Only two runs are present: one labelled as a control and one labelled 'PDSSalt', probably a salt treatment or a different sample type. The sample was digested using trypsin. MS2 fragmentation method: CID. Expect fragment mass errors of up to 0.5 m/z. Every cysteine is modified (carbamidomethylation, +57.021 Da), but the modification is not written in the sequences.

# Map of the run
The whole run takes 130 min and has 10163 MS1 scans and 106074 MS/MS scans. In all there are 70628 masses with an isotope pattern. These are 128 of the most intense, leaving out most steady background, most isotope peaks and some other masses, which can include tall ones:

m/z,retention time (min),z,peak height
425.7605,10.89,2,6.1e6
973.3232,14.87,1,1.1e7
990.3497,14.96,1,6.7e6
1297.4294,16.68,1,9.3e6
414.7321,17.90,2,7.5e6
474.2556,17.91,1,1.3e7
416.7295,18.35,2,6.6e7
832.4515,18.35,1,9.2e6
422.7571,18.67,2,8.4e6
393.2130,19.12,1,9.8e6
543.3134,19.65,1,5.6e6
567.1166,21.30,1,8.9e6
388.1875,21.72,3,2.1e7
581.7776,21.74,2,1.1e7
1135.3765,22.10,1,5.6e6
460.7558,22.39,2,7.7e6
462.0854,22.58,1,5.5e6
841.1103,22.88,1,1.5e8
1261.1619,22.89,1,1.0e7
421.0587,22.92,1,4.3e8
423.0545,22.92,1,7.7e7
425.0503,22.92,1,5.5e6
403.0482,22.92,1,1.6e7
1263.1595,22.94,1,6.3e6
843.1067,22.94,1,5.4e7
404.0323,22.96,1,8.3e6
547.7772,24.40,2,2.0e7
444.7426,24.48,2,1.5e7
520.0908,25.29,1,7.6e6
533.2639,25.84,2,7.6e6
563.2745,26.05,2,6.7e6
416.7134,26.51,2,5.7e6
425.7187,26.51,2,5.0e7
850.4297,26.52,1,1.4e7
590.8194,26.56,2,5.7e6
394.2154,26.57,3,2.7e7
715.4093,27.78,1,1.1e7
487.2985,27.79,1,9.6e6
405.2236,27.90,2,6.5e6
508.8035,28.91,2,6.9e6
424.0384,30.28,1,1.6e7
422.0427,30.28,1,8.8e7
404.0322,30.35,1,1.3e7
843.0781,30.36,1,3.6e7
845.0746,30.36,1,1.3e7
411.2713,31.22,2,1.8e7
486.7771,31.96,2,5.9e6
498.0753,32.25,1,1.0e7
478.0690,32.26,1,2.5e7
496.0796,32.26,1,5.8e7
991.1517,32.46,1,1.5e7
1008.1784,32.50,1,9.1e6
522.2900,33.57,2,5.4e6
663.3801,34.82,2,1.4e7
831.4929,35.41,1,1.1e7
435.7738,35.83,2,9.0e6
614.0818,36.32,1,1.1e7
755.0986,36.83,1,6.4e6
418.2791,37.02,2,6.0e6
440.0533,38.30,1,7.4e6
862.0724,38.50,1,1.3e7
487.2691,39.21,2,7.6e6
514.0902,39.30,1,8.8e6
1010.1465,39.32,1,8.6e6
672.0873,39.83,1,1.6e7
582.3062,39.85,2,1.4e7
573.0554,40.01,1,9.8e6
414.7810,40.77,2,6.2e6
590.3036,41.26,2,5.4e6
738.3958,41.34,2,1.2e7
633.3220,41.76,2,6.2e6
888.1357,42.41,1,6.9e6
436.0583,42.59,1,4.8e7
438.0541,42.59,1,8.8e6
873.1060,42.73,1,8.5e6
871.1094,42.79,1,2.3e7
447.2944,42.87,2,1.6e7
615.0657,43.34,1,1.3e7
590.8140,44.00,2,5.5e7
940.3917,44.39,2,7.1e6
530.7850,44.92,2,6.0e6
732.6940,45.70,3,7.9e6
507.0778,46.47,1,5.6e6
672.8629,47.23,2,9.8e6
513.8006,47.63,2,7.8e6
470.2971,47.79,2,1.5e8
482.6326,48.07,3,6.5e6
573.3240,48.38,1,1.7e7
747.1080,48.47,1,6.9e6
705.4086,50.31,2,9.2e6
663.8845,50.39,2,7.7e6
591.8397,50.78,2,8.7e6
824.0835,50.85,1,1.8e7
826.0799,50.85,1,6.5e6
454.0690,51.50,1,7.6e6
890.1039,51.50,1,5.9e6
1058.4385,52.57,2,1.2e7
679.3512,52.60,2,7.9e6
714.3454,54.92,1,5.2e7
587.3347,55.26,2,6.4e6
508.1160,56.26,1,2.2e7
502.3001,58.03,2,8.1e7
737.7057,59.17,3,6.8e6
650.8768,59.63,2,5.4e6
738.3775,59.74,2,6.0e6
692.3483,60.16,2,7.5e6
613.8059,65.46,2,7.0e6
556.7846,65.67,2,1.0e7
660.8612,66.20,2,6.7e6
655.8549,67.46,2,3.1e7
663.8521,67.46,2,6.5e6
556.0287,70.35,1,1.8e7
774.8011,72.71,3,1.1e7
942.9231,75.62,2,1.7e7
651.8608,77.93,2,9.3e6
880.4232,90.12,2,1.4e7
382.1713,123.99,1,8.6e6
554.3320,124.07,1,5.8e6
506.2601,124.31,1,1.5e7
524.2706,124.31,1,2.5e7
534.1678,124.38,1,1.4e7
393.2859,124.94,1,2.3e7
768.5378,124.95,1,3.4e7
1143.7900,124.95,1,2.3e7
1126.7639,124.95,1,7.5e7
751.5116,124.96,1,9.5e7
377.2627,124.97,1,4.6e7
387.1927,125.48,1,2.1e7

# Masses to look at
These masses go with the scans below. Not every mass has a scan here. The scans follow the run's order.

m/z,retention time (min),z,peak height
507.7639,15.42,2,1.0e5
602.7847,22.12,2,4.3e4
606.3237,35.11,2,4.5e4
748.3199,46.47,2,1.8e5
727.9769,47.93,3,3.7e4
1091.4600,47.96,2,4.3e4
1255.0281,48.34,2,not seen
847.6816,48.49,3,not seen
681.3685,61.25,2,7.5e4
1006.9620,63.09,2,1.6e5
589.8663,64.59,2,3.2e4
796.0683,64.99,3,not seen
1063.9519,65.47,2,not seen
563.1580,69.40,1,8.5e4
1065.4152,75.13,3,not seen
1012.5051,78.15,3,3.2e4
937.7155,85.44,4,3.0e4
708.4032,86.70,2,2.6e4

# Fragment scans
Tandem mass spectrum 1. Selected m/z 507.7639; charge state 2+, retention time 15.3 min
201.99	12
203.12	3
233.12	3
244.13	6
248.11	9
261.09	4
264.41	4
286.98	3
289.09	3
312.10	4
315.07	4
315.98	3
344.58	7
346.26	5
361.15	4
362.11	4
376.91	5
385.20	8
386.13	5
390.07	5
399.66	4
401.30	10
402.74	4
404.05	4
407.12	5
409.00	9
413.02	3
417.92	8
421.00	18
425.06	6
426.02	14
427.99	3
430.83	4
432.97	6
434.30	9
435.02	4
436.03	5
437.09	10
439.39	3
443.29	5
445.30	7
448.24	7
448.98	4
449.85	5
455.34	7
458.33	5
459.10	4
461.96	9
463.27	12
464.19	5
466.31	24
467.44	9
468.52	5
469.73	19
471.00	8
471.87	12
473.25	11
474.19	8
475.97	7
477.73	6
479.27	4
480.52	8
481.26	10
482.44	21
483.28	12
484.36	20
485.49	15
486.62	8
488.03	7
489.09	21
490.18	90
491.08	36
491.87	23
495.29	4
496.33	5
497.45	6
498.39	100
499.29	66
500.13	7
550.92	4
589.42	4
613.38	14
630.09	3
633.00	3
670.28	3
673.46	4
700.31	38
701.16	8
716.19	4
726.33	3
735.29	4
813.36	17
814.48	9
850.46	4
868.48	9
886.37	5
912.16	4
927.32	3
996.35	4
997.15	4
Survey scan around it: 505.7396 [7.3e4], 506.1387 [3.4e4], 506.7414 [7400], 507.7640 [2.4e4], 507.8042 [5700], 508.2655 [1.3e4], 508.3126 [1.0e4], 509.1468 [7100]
Top hit: SNLSEVTHK
Confidence in the match: 0.90
Explained peaks:
m/z 385.20: y3
m/z 484.36: y4
m/z 613.38: y5
m/z 700.31: y6
m/z 813.36: y7
m/z 201.99: b2
m/z 315.07: b3
m/z 868.48: b8
m/z 498.39: prec-18^2
m/z 701.16: y6 iso1
m/z 814.48: y7 iso1

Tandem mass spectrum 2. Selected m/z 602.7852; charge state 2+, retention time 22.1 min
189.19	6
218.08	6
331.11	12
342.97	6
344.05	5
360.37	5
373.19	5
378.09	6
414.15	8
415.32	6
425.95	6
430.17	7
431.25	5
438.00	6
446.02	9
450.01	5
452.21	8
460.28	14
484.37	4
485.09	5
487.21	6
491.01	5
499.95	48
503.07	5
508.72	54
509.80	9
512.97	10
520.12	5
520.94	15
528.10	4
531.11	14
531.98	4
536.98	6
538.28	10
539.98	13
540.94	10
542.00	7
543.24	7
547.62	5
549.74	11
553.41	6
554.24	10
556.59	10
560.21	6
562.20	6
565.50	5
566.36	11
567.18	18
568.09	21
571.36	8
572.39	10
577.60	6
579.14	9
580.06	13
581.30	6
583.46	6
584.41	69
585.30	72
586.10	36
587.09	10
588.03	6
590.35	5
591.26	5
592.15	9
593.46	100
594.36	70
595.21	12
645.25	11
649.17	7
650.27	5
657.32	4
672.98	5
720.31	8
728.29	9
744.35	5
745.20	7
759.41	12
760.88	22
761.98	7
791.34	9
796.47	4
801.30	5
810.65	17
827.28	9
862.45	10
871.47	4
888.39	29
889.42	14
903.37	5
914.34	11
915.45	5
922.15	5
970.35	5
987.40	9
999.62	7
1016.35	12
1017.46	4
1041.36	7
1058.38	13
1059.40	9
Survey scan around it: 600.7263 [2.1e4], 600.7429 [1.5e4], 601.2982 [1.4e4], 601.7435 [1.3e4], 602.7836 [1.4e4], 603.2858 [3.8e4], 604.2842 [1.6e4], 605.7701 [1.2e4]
Top hit: GMQENNAELAK
Confidence in the match: 0.99
Explained peaks:
m/z 218.08: y2
m/z 331.11: y3
m/z 460.28: y4
m/z 531.11: y5
m/z 645.25: y6
m/z 759.41: y7
m/z 888.39: y8
m/z 1016.35: y9
m/z 508.72: y9^2
m/z 189.19: b2
m/z 446.02: b4
m/z 560.21: b5
m/z 745.20: b7
m/z 987.40: b9
m/z 1058.38: b10
m/z 499.95: y9-18^2
m/z 728.29: b7-17
m/z 970.35: b9-17
m/z 1041.36: b10-17
m/z 593.46: prec-18^2
m/z 531.98: y5 iso1
m/z 889.42: y8 iso1
m/z 1017.46: y9 iso1
m/z 1059.40: b10 iso1

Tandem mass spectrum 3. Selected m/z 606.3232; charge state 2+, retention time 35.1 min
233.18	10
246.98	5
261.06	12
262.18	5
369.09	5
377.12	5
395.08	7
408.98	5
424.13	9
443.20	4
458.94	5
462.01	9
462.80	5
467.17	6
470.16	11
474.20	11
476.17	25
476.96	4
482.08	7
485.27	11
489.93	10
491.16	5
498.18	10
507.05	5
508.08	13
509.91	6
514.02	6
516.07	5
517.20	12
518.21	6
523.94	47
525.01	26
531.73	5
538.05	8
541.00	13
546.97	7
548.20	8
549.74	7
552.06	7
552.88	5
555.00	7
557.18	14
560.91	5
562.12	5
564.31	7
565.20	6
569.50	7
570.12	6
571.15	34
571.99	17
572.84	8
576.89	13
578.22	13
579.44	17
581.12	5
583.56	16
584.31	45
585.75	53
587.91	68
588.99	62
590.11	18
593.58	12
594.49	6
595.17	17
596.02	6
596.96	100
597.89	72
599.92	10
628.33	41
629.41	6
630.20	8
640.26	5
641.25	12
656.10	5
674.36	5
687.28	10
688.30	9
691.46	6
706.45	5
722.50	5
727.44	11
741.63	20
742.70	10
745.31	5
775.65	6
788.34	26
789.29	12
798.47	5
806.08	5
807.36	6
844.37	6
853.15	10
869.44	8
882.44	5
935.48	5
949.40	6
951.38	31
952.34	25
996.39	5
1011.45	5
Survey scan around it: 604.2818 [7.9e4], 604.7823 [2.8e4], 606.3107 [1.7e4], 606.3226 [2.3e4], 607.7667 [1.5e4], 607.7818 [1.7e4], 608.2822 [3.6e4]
Top hit: AAAEAAVGPDLAR
Confidence in the match: 0.98
Explained peaks:
m/z 474.20: y4
m/z 628.33: y6
m/z 727.44: y7
m/z 798.47: y8
m/z 869.44: y9
m/z 485.27: b6
m/z 584.31: b7
m/z 641.25: b8
m/z 467.17: b6-18
m/z 571.15: y5 or y12^2
m/z 596.96: prec-18^2
m/z 629.41: y6 iso1

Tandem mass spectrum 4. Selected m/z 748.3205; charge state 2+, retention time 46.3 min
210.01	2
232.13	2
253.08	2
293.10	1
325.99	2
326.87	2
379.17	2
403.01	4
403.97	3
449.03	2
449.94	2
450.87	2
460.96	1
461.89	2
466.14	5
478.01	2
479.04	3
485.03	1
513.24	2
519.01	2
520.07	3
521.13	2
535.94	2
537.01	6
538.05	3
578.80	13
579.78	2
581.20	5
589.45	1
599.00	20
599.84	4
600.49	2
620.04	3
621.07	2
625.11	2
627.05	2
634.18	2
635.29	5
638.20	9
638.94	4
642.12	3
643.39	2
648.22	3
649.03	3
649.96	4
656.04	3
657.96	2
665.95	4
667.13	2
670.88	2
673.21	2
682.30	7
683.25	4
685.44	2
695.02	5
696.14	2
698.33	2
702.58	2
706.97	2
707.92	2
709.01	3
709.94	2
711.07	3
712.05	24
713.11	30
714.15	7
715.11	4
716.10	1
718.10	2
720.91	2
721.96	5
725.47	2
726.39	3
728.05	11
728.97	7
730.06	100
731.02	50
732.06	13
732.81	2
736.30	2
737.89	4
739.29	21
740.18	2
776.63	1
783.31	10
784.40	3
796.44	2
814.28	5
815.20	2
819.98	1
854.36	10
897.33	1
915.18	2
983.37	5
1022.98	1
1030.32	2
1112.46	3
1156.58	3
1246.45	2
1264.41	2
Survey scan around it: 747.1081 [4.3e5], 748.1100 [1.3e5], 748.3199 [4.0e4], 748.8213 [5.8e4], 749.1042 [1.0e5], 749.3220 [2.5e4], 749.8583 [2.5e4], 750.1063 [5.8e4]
Top hit: GYYEEATTDSFGR
Confidence in the match: 0.99
Explained peaks:
m/z 379.17: y3
m/z 466.14: y4
m/z 581.20: y5
m/z 682.30: y6
m/z 783.31: y7
m/z 854.36: y8
m/z 983.37: y9
m/z 1112.46: y10
m/z 638.20: y11^2
m/z 642.12: b5
m/z 713.11: b6
m/z 814.28: b7
m/z 739.29: prec-18^2
m/z 683.25: y6 iso1
m/z 714.15: b6 iso1
m/z 784.40: y7 iso1
m/z 815.20: b7 iso1

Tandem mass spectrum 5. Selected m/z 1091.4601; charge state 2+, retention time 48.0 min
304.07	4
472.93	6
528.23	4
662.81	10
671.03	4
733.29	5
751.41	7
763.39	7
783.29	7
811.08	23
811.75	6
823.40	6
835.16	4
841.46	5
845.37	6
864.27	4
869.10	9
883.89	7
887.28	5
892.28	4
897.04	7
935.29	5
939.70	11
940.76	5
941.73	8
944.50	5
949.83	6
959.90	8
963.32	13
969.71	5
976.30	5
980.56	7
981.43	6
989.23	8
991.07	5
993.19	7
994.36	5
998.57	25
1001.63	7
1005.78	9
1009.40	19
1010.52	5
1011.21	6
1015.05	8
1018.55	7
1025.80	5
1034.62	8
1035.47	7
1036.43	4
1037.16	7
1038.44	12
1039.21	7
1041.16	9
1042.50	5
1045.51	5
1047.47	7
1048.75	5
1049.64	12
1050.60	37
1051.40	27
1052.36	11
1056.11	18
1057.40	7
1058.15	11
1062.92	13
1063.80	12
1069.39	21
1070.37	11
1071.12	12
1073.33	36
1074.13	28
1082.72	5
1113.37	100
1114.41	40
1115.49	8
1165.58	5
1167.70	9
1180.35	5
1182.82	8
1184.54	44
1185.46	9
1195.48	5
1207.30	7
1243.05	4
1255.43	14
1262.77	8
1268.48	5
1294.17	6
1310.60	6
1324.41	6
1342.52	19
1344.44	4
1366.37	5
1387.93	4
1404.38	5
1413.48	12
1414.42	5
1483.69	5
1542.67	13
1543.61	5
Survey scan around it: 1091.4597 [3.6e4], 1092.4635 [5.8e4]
Top hit: YGGNTFEASAAPSGSSFSECR
Confidence in the match: 0.90
Explained peaks:
m/z 1113.37: y10
m/z 1184.54: y11
m/z 1255.43: y12
m/z 1342.52: y13
m/z 1413.48: y14
m/z 1542.67: y15
m/z 998.57: b10
m/z 1069.39: b11
m/z 1310.60: b14
m/z 1324.41: y13-18
m/z 662.81: y13-18^2
m/z 823.40: b8-17
m/z 1070.37: b11 iso1
m/z 1114.41: y10 iso1
m/z 1185.46: y11 iso1
m/z 1414.42: y14 iso1
m/z 1543.61: y15 iso1

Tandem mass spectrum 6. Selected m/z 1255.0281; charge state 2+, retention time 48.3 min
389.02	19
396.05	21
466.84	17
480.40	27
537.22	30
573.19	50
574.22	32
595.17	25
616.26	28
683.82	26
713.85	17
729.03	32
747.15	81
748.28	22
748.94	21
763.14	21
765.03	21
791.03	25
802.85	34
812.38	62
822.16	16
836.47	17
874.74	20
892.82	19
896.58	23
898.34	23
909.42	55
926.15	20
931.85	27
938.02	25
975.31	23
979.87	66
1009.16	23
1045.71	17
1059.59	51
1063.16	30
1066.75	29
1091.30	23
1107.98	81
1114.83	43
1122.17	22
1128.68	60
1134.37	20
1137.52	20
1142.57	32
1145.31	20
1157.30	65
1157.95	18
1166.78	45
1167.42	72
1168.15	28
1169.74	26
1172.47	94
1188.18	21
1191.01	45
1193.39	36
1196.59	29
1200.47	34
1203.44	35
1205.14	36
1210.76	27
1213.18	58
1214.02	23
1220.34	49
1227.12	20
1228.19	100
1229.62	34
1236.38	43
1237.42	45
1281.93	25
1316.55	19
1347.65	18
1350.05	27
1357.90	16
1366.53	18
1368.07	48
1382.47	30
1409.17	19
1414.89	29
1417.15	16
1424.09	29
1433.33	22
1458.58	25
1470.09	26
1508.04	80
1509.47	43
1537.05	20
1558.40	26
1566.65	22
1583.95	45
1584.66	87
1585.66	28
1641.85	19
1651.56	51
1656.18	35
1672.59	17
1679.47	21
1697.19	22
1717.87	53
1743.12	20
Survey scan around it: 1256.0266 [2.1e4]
Top hit: MYQGAGADMPGGMDEDAPAASGGAGPK
Confidence in the match: 0.90
Explained peaks:
m/z 573.19: y7
m/z 812.38: y10
m/z 1584.66: y18
m/z 979.87: y22^2
m/z 1107.98: y25^2
m/z 480.40: b4
m/z 1382.47: b14
m/z 1566.65: y18-18
m/z 1679.47: b17-18
m/z 1585.66: y18 iso1

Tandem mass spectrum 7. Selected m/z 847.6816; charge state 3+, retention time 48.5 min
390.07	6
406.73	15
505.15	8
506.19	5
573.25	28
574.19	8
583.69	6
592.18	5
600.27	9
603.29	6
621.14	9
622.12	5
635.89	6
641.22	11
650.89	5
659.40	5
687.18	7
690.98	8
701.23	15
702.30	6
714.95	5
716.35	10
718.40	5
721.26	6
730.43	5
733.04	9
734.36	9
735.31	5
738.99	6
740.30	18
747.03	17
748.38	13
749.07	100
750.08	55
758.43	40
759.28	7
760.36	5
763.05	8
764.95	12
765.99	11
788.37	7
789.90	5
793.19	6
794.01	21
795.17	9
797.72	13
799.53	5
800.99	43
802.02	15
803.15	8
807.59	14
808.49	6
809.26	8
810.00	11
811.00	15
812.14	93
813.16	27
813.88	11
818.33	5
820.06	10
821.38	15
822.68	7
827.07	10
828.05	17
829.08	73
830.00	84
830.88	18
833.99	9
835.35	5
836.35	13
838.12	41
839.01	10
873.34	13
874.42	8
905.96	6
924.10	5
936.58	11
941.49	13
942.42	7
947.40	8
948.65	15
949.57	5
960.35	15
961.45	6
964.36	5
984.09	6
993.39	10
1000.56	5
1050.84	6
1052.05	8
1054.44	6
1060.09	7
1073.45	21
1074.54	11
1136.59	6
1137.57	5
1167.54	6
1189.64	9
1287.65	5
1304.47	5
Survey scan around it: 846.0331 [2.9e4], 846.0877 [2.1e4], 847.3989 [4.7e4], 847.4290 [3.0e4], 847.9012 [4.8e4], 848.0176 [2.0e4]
Top hit: MYQGAGADM(ox)PGGM(ox)DEDAPAASGGAGPK
Confidence in the match: 0.65
Competing matches: M(ox)YQGAGADMPGGM(ox)DEDAPAASGGAGPK, 0.20
Explained peaks for the leading candidate:
m/z 573.25: y7
m/z 812.14: y10
m/z 406.73: y10^2
m/z 800.99: y18^2
m/z 794.01: b8
m/z 830.00: b16^2
m/z 641.22: b13-18^2
m/z 574.19: y7 iso1
m/z 795.17: b8 iso1
m/z 813.16: y10 iso1

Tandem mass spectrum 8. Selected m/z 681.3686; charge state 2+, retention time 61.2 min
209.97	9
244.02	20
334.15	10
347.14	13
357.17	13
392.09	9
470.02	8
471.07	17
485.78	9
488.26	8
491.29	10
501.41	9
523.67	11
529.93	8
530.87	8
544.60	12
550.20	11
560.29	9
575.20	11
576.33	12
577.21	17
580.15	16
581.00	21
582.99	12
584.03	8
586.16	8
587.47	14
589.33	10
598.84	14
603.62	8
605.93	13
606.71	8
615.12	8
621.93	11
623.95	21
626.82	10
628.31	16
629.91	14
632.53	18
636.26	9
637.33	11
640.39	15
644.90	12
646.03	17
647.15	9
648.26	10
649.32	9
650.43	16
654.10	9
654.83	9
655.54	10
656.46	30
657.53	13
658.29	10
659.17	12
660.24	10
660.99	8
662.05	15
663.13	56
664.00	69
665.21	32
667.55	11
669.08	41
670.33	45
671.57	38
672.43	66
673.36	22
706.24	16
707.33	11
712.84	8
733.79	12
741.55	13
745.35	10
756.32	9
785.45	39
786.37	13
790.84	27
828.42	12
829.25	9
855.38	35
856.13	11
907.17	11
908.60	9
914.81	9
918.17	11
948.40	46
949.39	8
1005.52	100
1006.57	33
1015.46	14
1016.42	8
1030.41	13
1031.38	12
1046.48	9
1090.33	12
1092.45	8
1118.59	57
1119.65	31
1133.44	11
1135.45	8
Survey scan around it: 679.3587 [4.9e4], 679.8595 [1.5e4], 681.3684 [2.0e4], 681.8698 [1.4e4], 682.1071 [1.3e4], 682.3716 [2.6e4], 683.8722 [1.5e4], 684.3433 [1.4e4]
Top hit: DQLGYEPIVSLK
Confidence in the match: 0.99
Explained peaks:
m/z 347.14: y3
m/z 656.46: y6
m/z 785.45: y7
m/z 948.40: y8
m/z 1005.52: y9
m/z 1118.59: y10
m/z 623.95: y11^2
m/z 244.02: b2
m/z 357.17: b3
m/z 577.21: b5
m/z 706.24: b6
m/z 1015.46: b9
m/z 672.43: prec-18^2
m/z 657.53: y6 iso1
m/z 786.37: y7 iso1
m/z 949.39: y8 iso1
m/z 1006.57: y9 iso1
m/z 1016.42: b9 iso1
m/z 1119.65: y10 iso1

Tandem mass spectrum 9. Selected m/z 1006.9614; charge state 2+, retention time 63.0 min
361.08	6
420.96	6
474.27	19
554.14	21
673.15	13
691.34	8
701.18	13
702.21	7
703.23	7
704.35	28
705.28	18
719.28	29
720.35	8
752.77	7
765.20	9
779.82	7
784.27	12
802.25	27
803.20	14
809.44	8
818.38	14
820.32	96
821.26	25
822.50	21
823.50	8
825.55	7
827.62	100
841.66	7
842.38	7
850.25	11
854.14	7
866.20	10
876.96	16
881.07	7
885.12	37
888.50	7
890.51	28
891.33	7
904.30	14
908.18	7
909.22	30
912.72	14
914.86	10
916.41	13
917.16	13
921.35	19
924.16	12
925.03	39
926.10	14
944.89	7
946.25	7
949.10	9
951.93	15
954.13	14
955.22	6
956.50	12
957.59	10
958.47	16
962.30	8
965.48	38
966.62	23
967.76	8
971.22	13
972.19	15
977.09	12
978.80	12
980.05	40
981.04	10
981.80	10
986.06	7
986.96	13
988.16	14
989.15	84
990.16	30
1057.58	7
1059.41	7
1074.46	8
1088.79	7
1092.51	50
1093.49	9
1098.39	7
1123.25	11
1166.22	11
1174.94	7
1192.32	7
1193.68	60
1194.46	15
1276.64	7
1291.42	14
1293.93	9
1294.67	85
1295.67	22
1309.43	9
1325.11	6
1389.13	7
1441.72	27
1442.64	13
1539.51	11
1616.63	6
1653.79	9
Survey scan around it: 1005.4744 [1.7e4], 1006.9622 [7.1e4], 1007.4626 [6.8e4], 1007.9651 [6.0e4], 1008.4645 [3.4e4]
Top hit: EDDPDFTTSDSVTELTIK
Confidence in the match: 0.99
Explained peaks:
m/z 474.27: y4
m/z 704.35: y6
m/z 890.51: y8
m/z 1092.51: y10
m/z 1193.68: y11
m/z 1294.67: y12
m/z 1441.72: y13
m/z 1653.79: y15
m/z 827.62: y15^2
m/z 885.12: y16^2
m/z 719.28: b6
m/z 820.32: b7
m/z 921.35: b8
m/z 1309.43: b12
m/z 1539.51: b14
m/z 1276.64: y12-18
m/z 554.14: b5-18
m/z 701.18: b6-18
m/z 802.25: b7-18
m/z 1192.32: b11-18
m/z 1291.42: b12-18
m/z 691.34: a6
m/z 720.35: b6 iso1
m/z 803.20: b7-18 iso1
m/z 821.26: b7 iso1
m/z 891.33: y8 iso1
m/z 1093.49: y10 iso1
m/z 1295.67: y12 iso1
m/z 1442.64: y13 iso1

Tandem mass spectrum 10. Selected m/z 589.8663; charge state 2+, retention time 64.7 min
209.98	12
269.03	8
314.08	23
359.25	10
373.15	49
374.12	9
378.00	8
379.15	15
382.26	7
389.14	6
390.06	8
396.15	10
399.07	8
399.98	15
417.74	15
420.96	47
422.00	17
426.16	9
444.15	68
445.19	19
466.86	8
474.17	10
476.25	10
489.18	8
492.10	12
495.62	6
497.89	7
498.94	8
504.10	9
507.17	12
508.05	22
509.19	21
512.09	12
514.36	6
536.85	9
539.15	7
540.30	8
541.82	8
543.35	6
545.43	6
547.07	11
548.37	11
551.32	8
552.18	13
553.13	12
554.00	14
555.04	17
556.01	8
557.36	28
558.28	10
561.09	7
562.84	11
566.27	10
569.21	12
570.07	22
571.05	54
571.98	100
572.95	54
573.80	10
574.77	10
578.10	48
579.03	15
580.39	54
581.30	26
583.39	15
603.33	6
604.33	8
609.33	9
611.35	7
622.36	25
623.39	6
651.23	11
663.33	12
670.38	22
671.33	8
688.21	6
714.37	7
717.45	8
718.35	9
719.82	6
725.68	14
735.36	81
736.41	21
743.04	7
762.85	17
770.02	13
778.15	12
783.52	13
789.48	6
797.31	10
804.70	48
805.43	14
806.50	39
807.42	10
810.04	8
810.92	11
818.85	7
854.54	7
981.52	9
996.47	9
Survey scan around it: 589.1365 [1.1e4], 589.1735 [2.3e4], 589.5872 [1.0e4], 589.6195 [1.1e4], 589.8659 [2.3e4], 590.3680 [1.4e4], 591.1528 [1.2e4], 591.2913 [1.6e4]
Top hit: NPLAIILAPTR
Confidence in the match: 0.99
Explained peaks:
m/z 373.15: y3
m/z 444.15: y4
m/z 557.36: y5
m/z 670.38: y6
m/z 783.52: y7
m/z 854.54: y8
m/z 396.15: b4
m/z 622.36: b6
m/z 735.36: b7
m/z 806.50: b8
m/z 426.16: y4-18
m/z 540.30: y5-17
m/z 379.15: b4-17
m/z 604.33: b6-18
m/z 717.45: b7-18
m/z 718.35: b7-17
m/z 789.48: b8-17
m/z 580.39: prec-18^2
m/z 374.12: y3 iso1
m/z 445.19: y4 iso1
m/z 558.28: y5 iso1
m/z 623.39: b6 iso1
m/z 671.33: y6 iso1
m/z 736.41: b7 iso1
m/z 807.42: b8 iso1

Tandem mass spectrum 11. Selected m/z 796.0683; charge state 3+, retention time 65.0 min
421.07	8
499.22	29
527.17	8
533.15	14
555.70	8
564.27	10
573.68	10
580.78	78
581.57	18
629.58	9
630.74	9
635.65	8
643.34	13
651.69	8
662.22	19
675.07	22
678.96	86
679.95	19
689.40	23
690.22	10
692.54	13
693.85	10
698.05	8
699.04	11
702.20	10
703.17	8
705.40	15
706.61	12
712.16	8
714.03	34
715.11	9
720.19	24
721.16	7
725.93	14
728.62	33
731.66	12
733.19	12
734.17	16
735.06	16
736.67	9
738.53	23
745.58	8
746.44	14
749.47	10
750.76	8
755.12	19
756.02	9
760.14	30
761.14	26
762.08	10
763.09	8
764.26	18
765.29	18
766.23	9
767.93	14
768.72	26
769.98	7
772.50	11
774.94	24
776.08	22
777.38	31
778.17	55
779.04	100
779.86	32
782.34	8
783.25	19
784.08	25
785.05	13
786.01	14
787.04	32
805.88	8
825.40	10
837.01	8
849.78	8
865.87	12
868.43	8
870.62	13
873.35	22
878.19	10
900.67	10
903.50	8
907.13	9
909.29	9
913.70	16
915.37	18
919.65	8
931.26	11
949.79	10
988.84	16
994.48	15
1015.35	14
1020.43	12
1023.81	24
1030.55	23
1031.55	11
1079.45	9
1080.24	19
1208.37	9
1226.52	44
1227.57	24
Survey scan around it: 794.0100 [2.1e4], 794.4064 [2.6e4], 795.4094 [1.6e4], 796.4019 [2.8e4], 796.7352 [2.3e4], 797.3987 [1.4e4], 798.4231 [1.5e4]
Top hit: STGTNVEIEVPVPYDATNPNIR
Confidence in the match: 0.99
Explained peaks:
m/z 499.22: y4
m/z 714.03: y6
m/z 580.78: y10^2
m/z 678.96: y12^2
m/z 728.62: y13^2
m/z 849.78: y15^2
m/z 1020.43: y18^2
m/z 931.26: b9
m/z 1030.55: b10
m/z 564.27: b11^2
m/z 1226.52: b12
m/z 837.01: b16^2
m/z 903.50: a9
m/z 715.11: y6 iso1
m/z 1031.55: b10 iso1
m/z 1227.57: b12 iso1

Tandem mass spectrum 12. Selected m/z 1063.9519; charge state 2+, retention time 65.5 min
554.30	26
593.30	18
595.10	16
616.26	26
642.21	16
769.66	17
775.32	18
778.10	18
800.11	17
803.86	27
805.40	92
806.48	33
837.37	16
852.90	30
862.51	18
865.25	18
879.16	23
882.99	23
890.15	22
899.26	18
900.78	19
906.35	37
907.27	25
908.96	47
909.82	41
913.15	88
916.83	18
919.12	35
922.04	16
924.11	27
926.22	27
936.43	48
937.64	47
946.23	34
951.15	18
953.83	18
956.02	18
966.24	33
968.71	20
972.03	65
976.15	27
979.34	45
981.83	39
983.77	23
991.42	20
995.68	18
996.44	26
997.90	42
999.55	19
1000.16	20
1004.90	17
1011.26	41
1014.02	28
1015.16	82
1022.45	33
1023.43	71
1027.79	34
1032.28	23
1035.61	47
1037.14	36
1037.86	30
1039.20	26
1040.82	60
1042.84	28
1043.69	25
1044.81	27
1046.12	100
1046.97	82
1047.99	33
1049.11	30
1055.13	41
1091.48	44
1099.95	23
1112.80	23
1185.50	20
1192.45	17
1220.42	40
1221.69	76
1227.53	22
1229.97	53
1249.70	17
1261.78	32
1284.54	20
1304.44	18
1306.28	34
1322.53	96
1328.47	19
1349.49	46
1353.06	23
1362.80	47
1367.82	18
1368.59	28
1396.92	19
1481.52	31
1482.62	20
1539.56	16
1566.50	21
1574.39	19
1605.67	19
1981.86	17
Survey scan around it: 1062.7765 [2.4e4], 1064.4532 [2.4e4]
Top hit: WDFISEEEGQTPDASEMR
Confidence in the match: 0.90
Explained peaks:
m/z 593.30: y5
m/z 805.40: y7
m/z 906.35: y8
m/z 1091.48: y10
m/z 1220.42: y11
m/z 1349.49: y12
m/z 778.10: b6
m/z 1221.69: b10
m/z 1322.53: b11
m/z 1605.67: b14
m/z 1304.44: b11-18
m/z 1055.13: prec-18^2
m/z 806.48: y7 iso1

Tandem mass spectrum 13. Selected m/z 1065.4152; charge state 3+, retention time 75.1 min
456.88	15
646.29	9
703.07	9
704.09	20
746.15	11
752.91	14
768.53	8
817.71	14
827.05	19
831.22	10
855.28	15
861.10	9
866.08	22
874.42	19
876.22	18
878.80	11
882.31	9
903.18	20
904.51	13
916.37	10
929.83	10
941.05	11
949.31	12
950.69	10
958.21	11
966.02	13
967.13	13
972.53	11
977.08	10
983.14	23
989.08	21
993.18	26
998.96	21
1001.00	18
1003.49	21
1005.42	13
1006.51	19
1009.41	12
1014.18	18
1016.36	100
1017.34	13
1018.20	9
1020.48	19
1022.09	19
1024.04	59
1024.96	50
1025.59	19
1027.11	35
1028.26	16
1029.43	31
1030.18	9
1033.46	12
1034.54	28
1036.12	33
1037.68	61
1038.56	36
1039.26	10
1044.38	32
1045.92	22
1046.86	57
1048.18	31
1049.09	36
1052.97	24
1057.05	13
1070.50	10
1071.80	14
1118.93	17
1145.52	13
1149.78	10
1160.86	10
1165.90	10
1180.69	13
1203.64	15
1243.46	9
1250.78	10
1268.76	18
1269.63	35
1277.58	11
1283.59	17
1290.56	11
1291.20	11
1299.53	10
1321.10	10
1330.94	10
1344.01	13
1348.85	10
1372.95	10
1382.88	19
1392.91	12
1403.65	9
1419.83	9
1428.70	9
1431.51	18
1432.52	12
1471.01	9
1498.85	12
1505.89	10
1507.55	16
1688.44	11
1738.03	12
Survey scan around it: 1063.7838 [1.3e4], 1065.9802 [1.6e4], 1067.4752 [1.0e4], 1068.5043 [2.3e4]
Top hit: EDLAALEKDYEEVGAEGGDDEDGEEDDDY picked at isotope +2
Confidence in the match: 0.50
Explained peaks:
m/z 1290.56: y23^2
m/z 1277.58: b11
m/z 704.09: b12^2
m/z 817.71: b15^2
m/z 1505.89: b13 or b28^2

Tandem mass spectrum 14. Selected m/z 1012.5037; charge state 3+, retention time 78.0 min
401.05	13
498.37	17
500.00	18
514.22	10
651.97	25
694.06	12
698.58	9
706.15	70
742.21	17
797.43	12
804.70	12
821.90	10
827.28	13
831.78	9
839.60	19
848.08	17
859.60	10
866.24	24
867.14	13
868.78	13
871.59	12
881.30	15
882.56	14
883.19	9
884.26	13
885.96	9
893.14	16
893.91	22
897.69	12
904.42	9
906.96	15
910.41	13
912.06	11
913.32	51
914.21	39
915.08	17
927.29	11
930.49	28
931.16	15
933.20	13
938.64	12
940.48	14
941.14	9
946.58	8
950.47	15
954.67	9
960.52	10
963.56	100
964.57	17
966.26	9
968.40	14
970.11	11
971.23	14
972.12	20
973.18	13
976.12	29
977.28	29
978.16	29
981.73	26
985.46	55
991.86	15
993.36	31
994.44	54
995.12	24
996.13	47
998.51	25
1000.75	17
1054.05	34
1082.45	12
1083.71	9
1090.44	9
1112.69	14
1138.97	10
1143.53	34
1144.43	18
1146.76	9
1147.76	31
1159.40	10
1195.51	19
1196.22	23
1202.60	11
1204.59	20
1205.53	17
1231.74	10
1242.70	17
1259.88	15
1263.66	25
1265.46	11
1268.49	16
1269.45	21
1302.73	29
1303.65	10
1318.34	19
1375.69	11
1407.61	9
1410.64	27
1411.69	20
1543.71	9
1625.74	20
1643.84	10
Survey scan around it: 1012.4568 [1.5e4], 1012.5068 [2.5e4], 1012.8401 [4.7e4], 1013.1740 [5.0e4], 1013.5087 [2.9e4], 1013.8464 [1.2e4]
Top hit: (ac)-ATADVQNPTAALTEEAPAVETPVAAEEVAK
Confidence in the match: 0.90
Explained peaks:
m/z 913.32: y9
m/z 1143.53: y11
m/z 1242.70: y12
m/z 1410.64: y14
m/z 706.15: y14^2
m/z 1147.76: y23^2
m/z 1204.59: y24^2
m/z 1318.34: y26^2
m/z 1375.69: y27^2
m/z 401.05: b4
m/z 742.21: b7
m/z 940.48: b9
m/z 1082.45: b11
m/z 1625.74: b16
m/z 897.69: b18^2
m/z 993.36: b10-18
m/z 994.44: b10-17
m/z 1407.61: b14-18
m/z 1195.51: b12 or b24^2
m/z 1268.49: y25^2 or a13
m/z 1144.43: y11 iso1
m/z 1411.69: y14 iso1

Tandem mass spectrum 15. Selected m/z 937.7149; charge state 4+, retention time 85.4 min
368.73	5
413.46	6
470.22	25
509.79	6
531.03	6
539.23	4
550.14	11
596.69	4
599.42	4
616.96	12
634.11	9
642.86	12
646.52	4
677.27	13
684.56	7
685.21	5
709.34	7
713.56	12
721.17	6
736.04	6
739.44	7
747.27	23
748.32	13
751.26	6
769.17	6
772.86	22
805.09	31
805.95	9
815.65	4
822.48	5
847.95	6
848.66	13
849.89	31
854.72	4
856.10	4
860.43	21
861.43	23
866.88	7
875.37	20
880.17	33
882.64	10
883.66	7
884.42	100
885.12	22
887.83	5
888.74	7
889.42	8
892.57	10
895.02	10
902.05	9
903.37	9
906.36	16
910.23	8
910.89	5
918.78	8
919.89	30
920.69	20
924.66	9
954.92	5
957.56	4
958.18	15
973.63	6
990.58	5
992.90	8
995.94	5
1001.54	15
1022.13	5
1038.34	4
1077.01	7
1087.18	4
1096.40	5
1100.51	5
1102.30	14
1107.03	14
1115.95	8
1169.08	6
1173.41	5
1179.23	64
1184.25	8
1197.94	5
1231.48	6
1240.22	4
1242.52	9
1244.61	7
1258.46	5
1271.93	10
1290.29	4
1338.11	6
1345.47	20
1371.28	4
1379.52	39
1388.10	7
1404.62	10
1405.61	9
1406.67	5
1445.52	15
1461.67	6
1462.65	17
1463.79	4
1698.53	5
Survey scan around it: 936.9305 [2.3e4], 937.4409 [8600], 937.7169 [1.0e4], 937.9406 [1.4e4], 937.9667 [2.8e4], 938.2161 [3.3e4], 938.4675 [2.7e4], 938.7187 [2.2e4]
Top hit: DVPCETDQLSHVYTLIIRPDATYSILIDNEEK
Confidence in the match: 0.90
Explained peaks:
m/z 634.11: y5
m/z 747.27: y6
m/z 860.43: y7
m/z 973.63: y8
m/z 882.64: y15^2
m/z 1184.25: y20^2
m/z 772.86: b13^2
m/z 880.17: b15^2
m/z 992.90: b17^2
m/z 1388.10: b24^2
m/z 1001.54: b26^3
m/z 1379.52: b24-18^2 or b24-17^2
m/z 748.32: y6 iso1

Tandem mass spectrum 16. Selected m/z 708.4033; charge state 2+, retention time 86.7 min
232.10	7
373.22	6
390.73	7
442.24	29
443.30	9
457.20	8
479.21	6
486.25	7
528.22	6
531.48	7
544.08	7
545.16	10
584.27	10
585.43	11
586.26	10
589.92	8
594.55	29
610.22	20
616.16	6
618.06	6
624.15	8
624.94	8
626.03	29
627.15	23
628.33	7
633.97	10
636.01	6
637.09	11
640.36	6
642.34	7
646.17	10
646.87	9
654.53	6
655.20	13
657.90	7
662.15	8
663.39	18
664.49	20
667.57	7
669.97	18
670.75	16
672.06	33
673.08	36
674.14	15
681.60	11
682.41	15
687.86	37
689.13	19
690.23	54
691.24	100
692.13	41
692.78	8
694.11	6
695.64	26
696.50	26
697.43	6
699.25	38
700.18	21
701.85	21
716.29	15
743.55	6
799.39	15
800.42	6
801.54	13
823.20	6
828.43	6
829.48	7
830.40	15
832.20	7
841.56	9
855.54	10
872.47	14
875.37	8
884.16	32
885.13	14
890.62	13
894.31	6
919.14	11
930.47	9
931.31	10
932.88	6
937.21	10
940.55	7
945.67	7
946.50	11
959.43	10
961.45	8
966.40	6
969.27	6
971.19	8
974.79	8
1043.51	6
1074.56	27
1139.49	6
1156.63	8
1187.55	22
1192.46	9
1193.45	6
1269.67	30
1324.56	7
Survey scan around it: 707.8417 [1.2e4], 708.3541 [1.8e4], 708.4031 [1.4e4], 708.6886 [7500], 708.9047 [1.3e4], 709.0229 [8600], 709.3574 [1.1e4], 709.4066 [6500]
Top hit: DLLDSADSILLIK
Confidence in the match: 0.99
Explained peaks:
m/z 373.22: y3
m/z 486.25: y4
m/z 801.54: y7
m/z 872.47: y8
m/z 959.43: y9
m/z 1074.56: y10
m/z 1187.55: y11
m/z 594.55: y11^2
m/z 457.20: b4
m/z 544.08: b5
m/z 930.47: b9
m/z 1043.51: b10
m/z 1156.63: b11
m/z 1269.67: b12
m/z 855.54: y8-17
m/z 799.39: b8-18
m/z 699.25: prec-18^2
m/z 800.42: b8-18 iso1

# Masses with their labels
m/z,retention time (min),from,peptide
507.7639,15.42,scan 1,SNLSEVTHK
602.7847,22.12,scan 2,GMQENNAELAK
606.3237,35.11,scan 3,AAAEAAVGPDLAR
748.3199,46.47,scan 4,GYYEEATTDSFGR
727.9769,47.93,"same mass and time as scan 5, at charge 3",YGGNTFEASAAPSGSSFSECR
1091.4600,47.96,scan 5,YGGNTFEASAAPSGSSFSECR
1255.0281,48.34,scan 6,MYQGAGADMPGGMDEDAPAASGGAGPK
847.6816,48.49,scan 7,MYQGAGADM(ox)PGGM(ox)DEDAPAASGGAGPK (site uncertain)
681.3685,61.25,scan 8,DQLGYEPIVSLK
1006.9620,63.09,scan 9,EDDPDFTTSDSVTELTIK
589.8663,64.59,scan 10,NPLAIILAPTR
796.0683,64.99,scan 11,STGTNVEIEVPVPYDATNPNIR
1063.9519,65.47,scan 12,WDFISEEEGQTPDASEMR
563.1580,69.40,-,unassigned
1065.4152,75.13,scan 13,EDLAALEKDYEEVGAEGGDDEDGEEDDDY picked at isotope +2 (only a guess)
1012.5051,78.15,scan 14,(ac)-ATADVQNPTAALTEEAPAVETPVAAEEVAK
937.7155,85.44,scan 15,DVPCETDQLSHVYTLIIRPDATYSILIDNEEK
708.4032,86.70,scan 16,DLLDSADSILLIK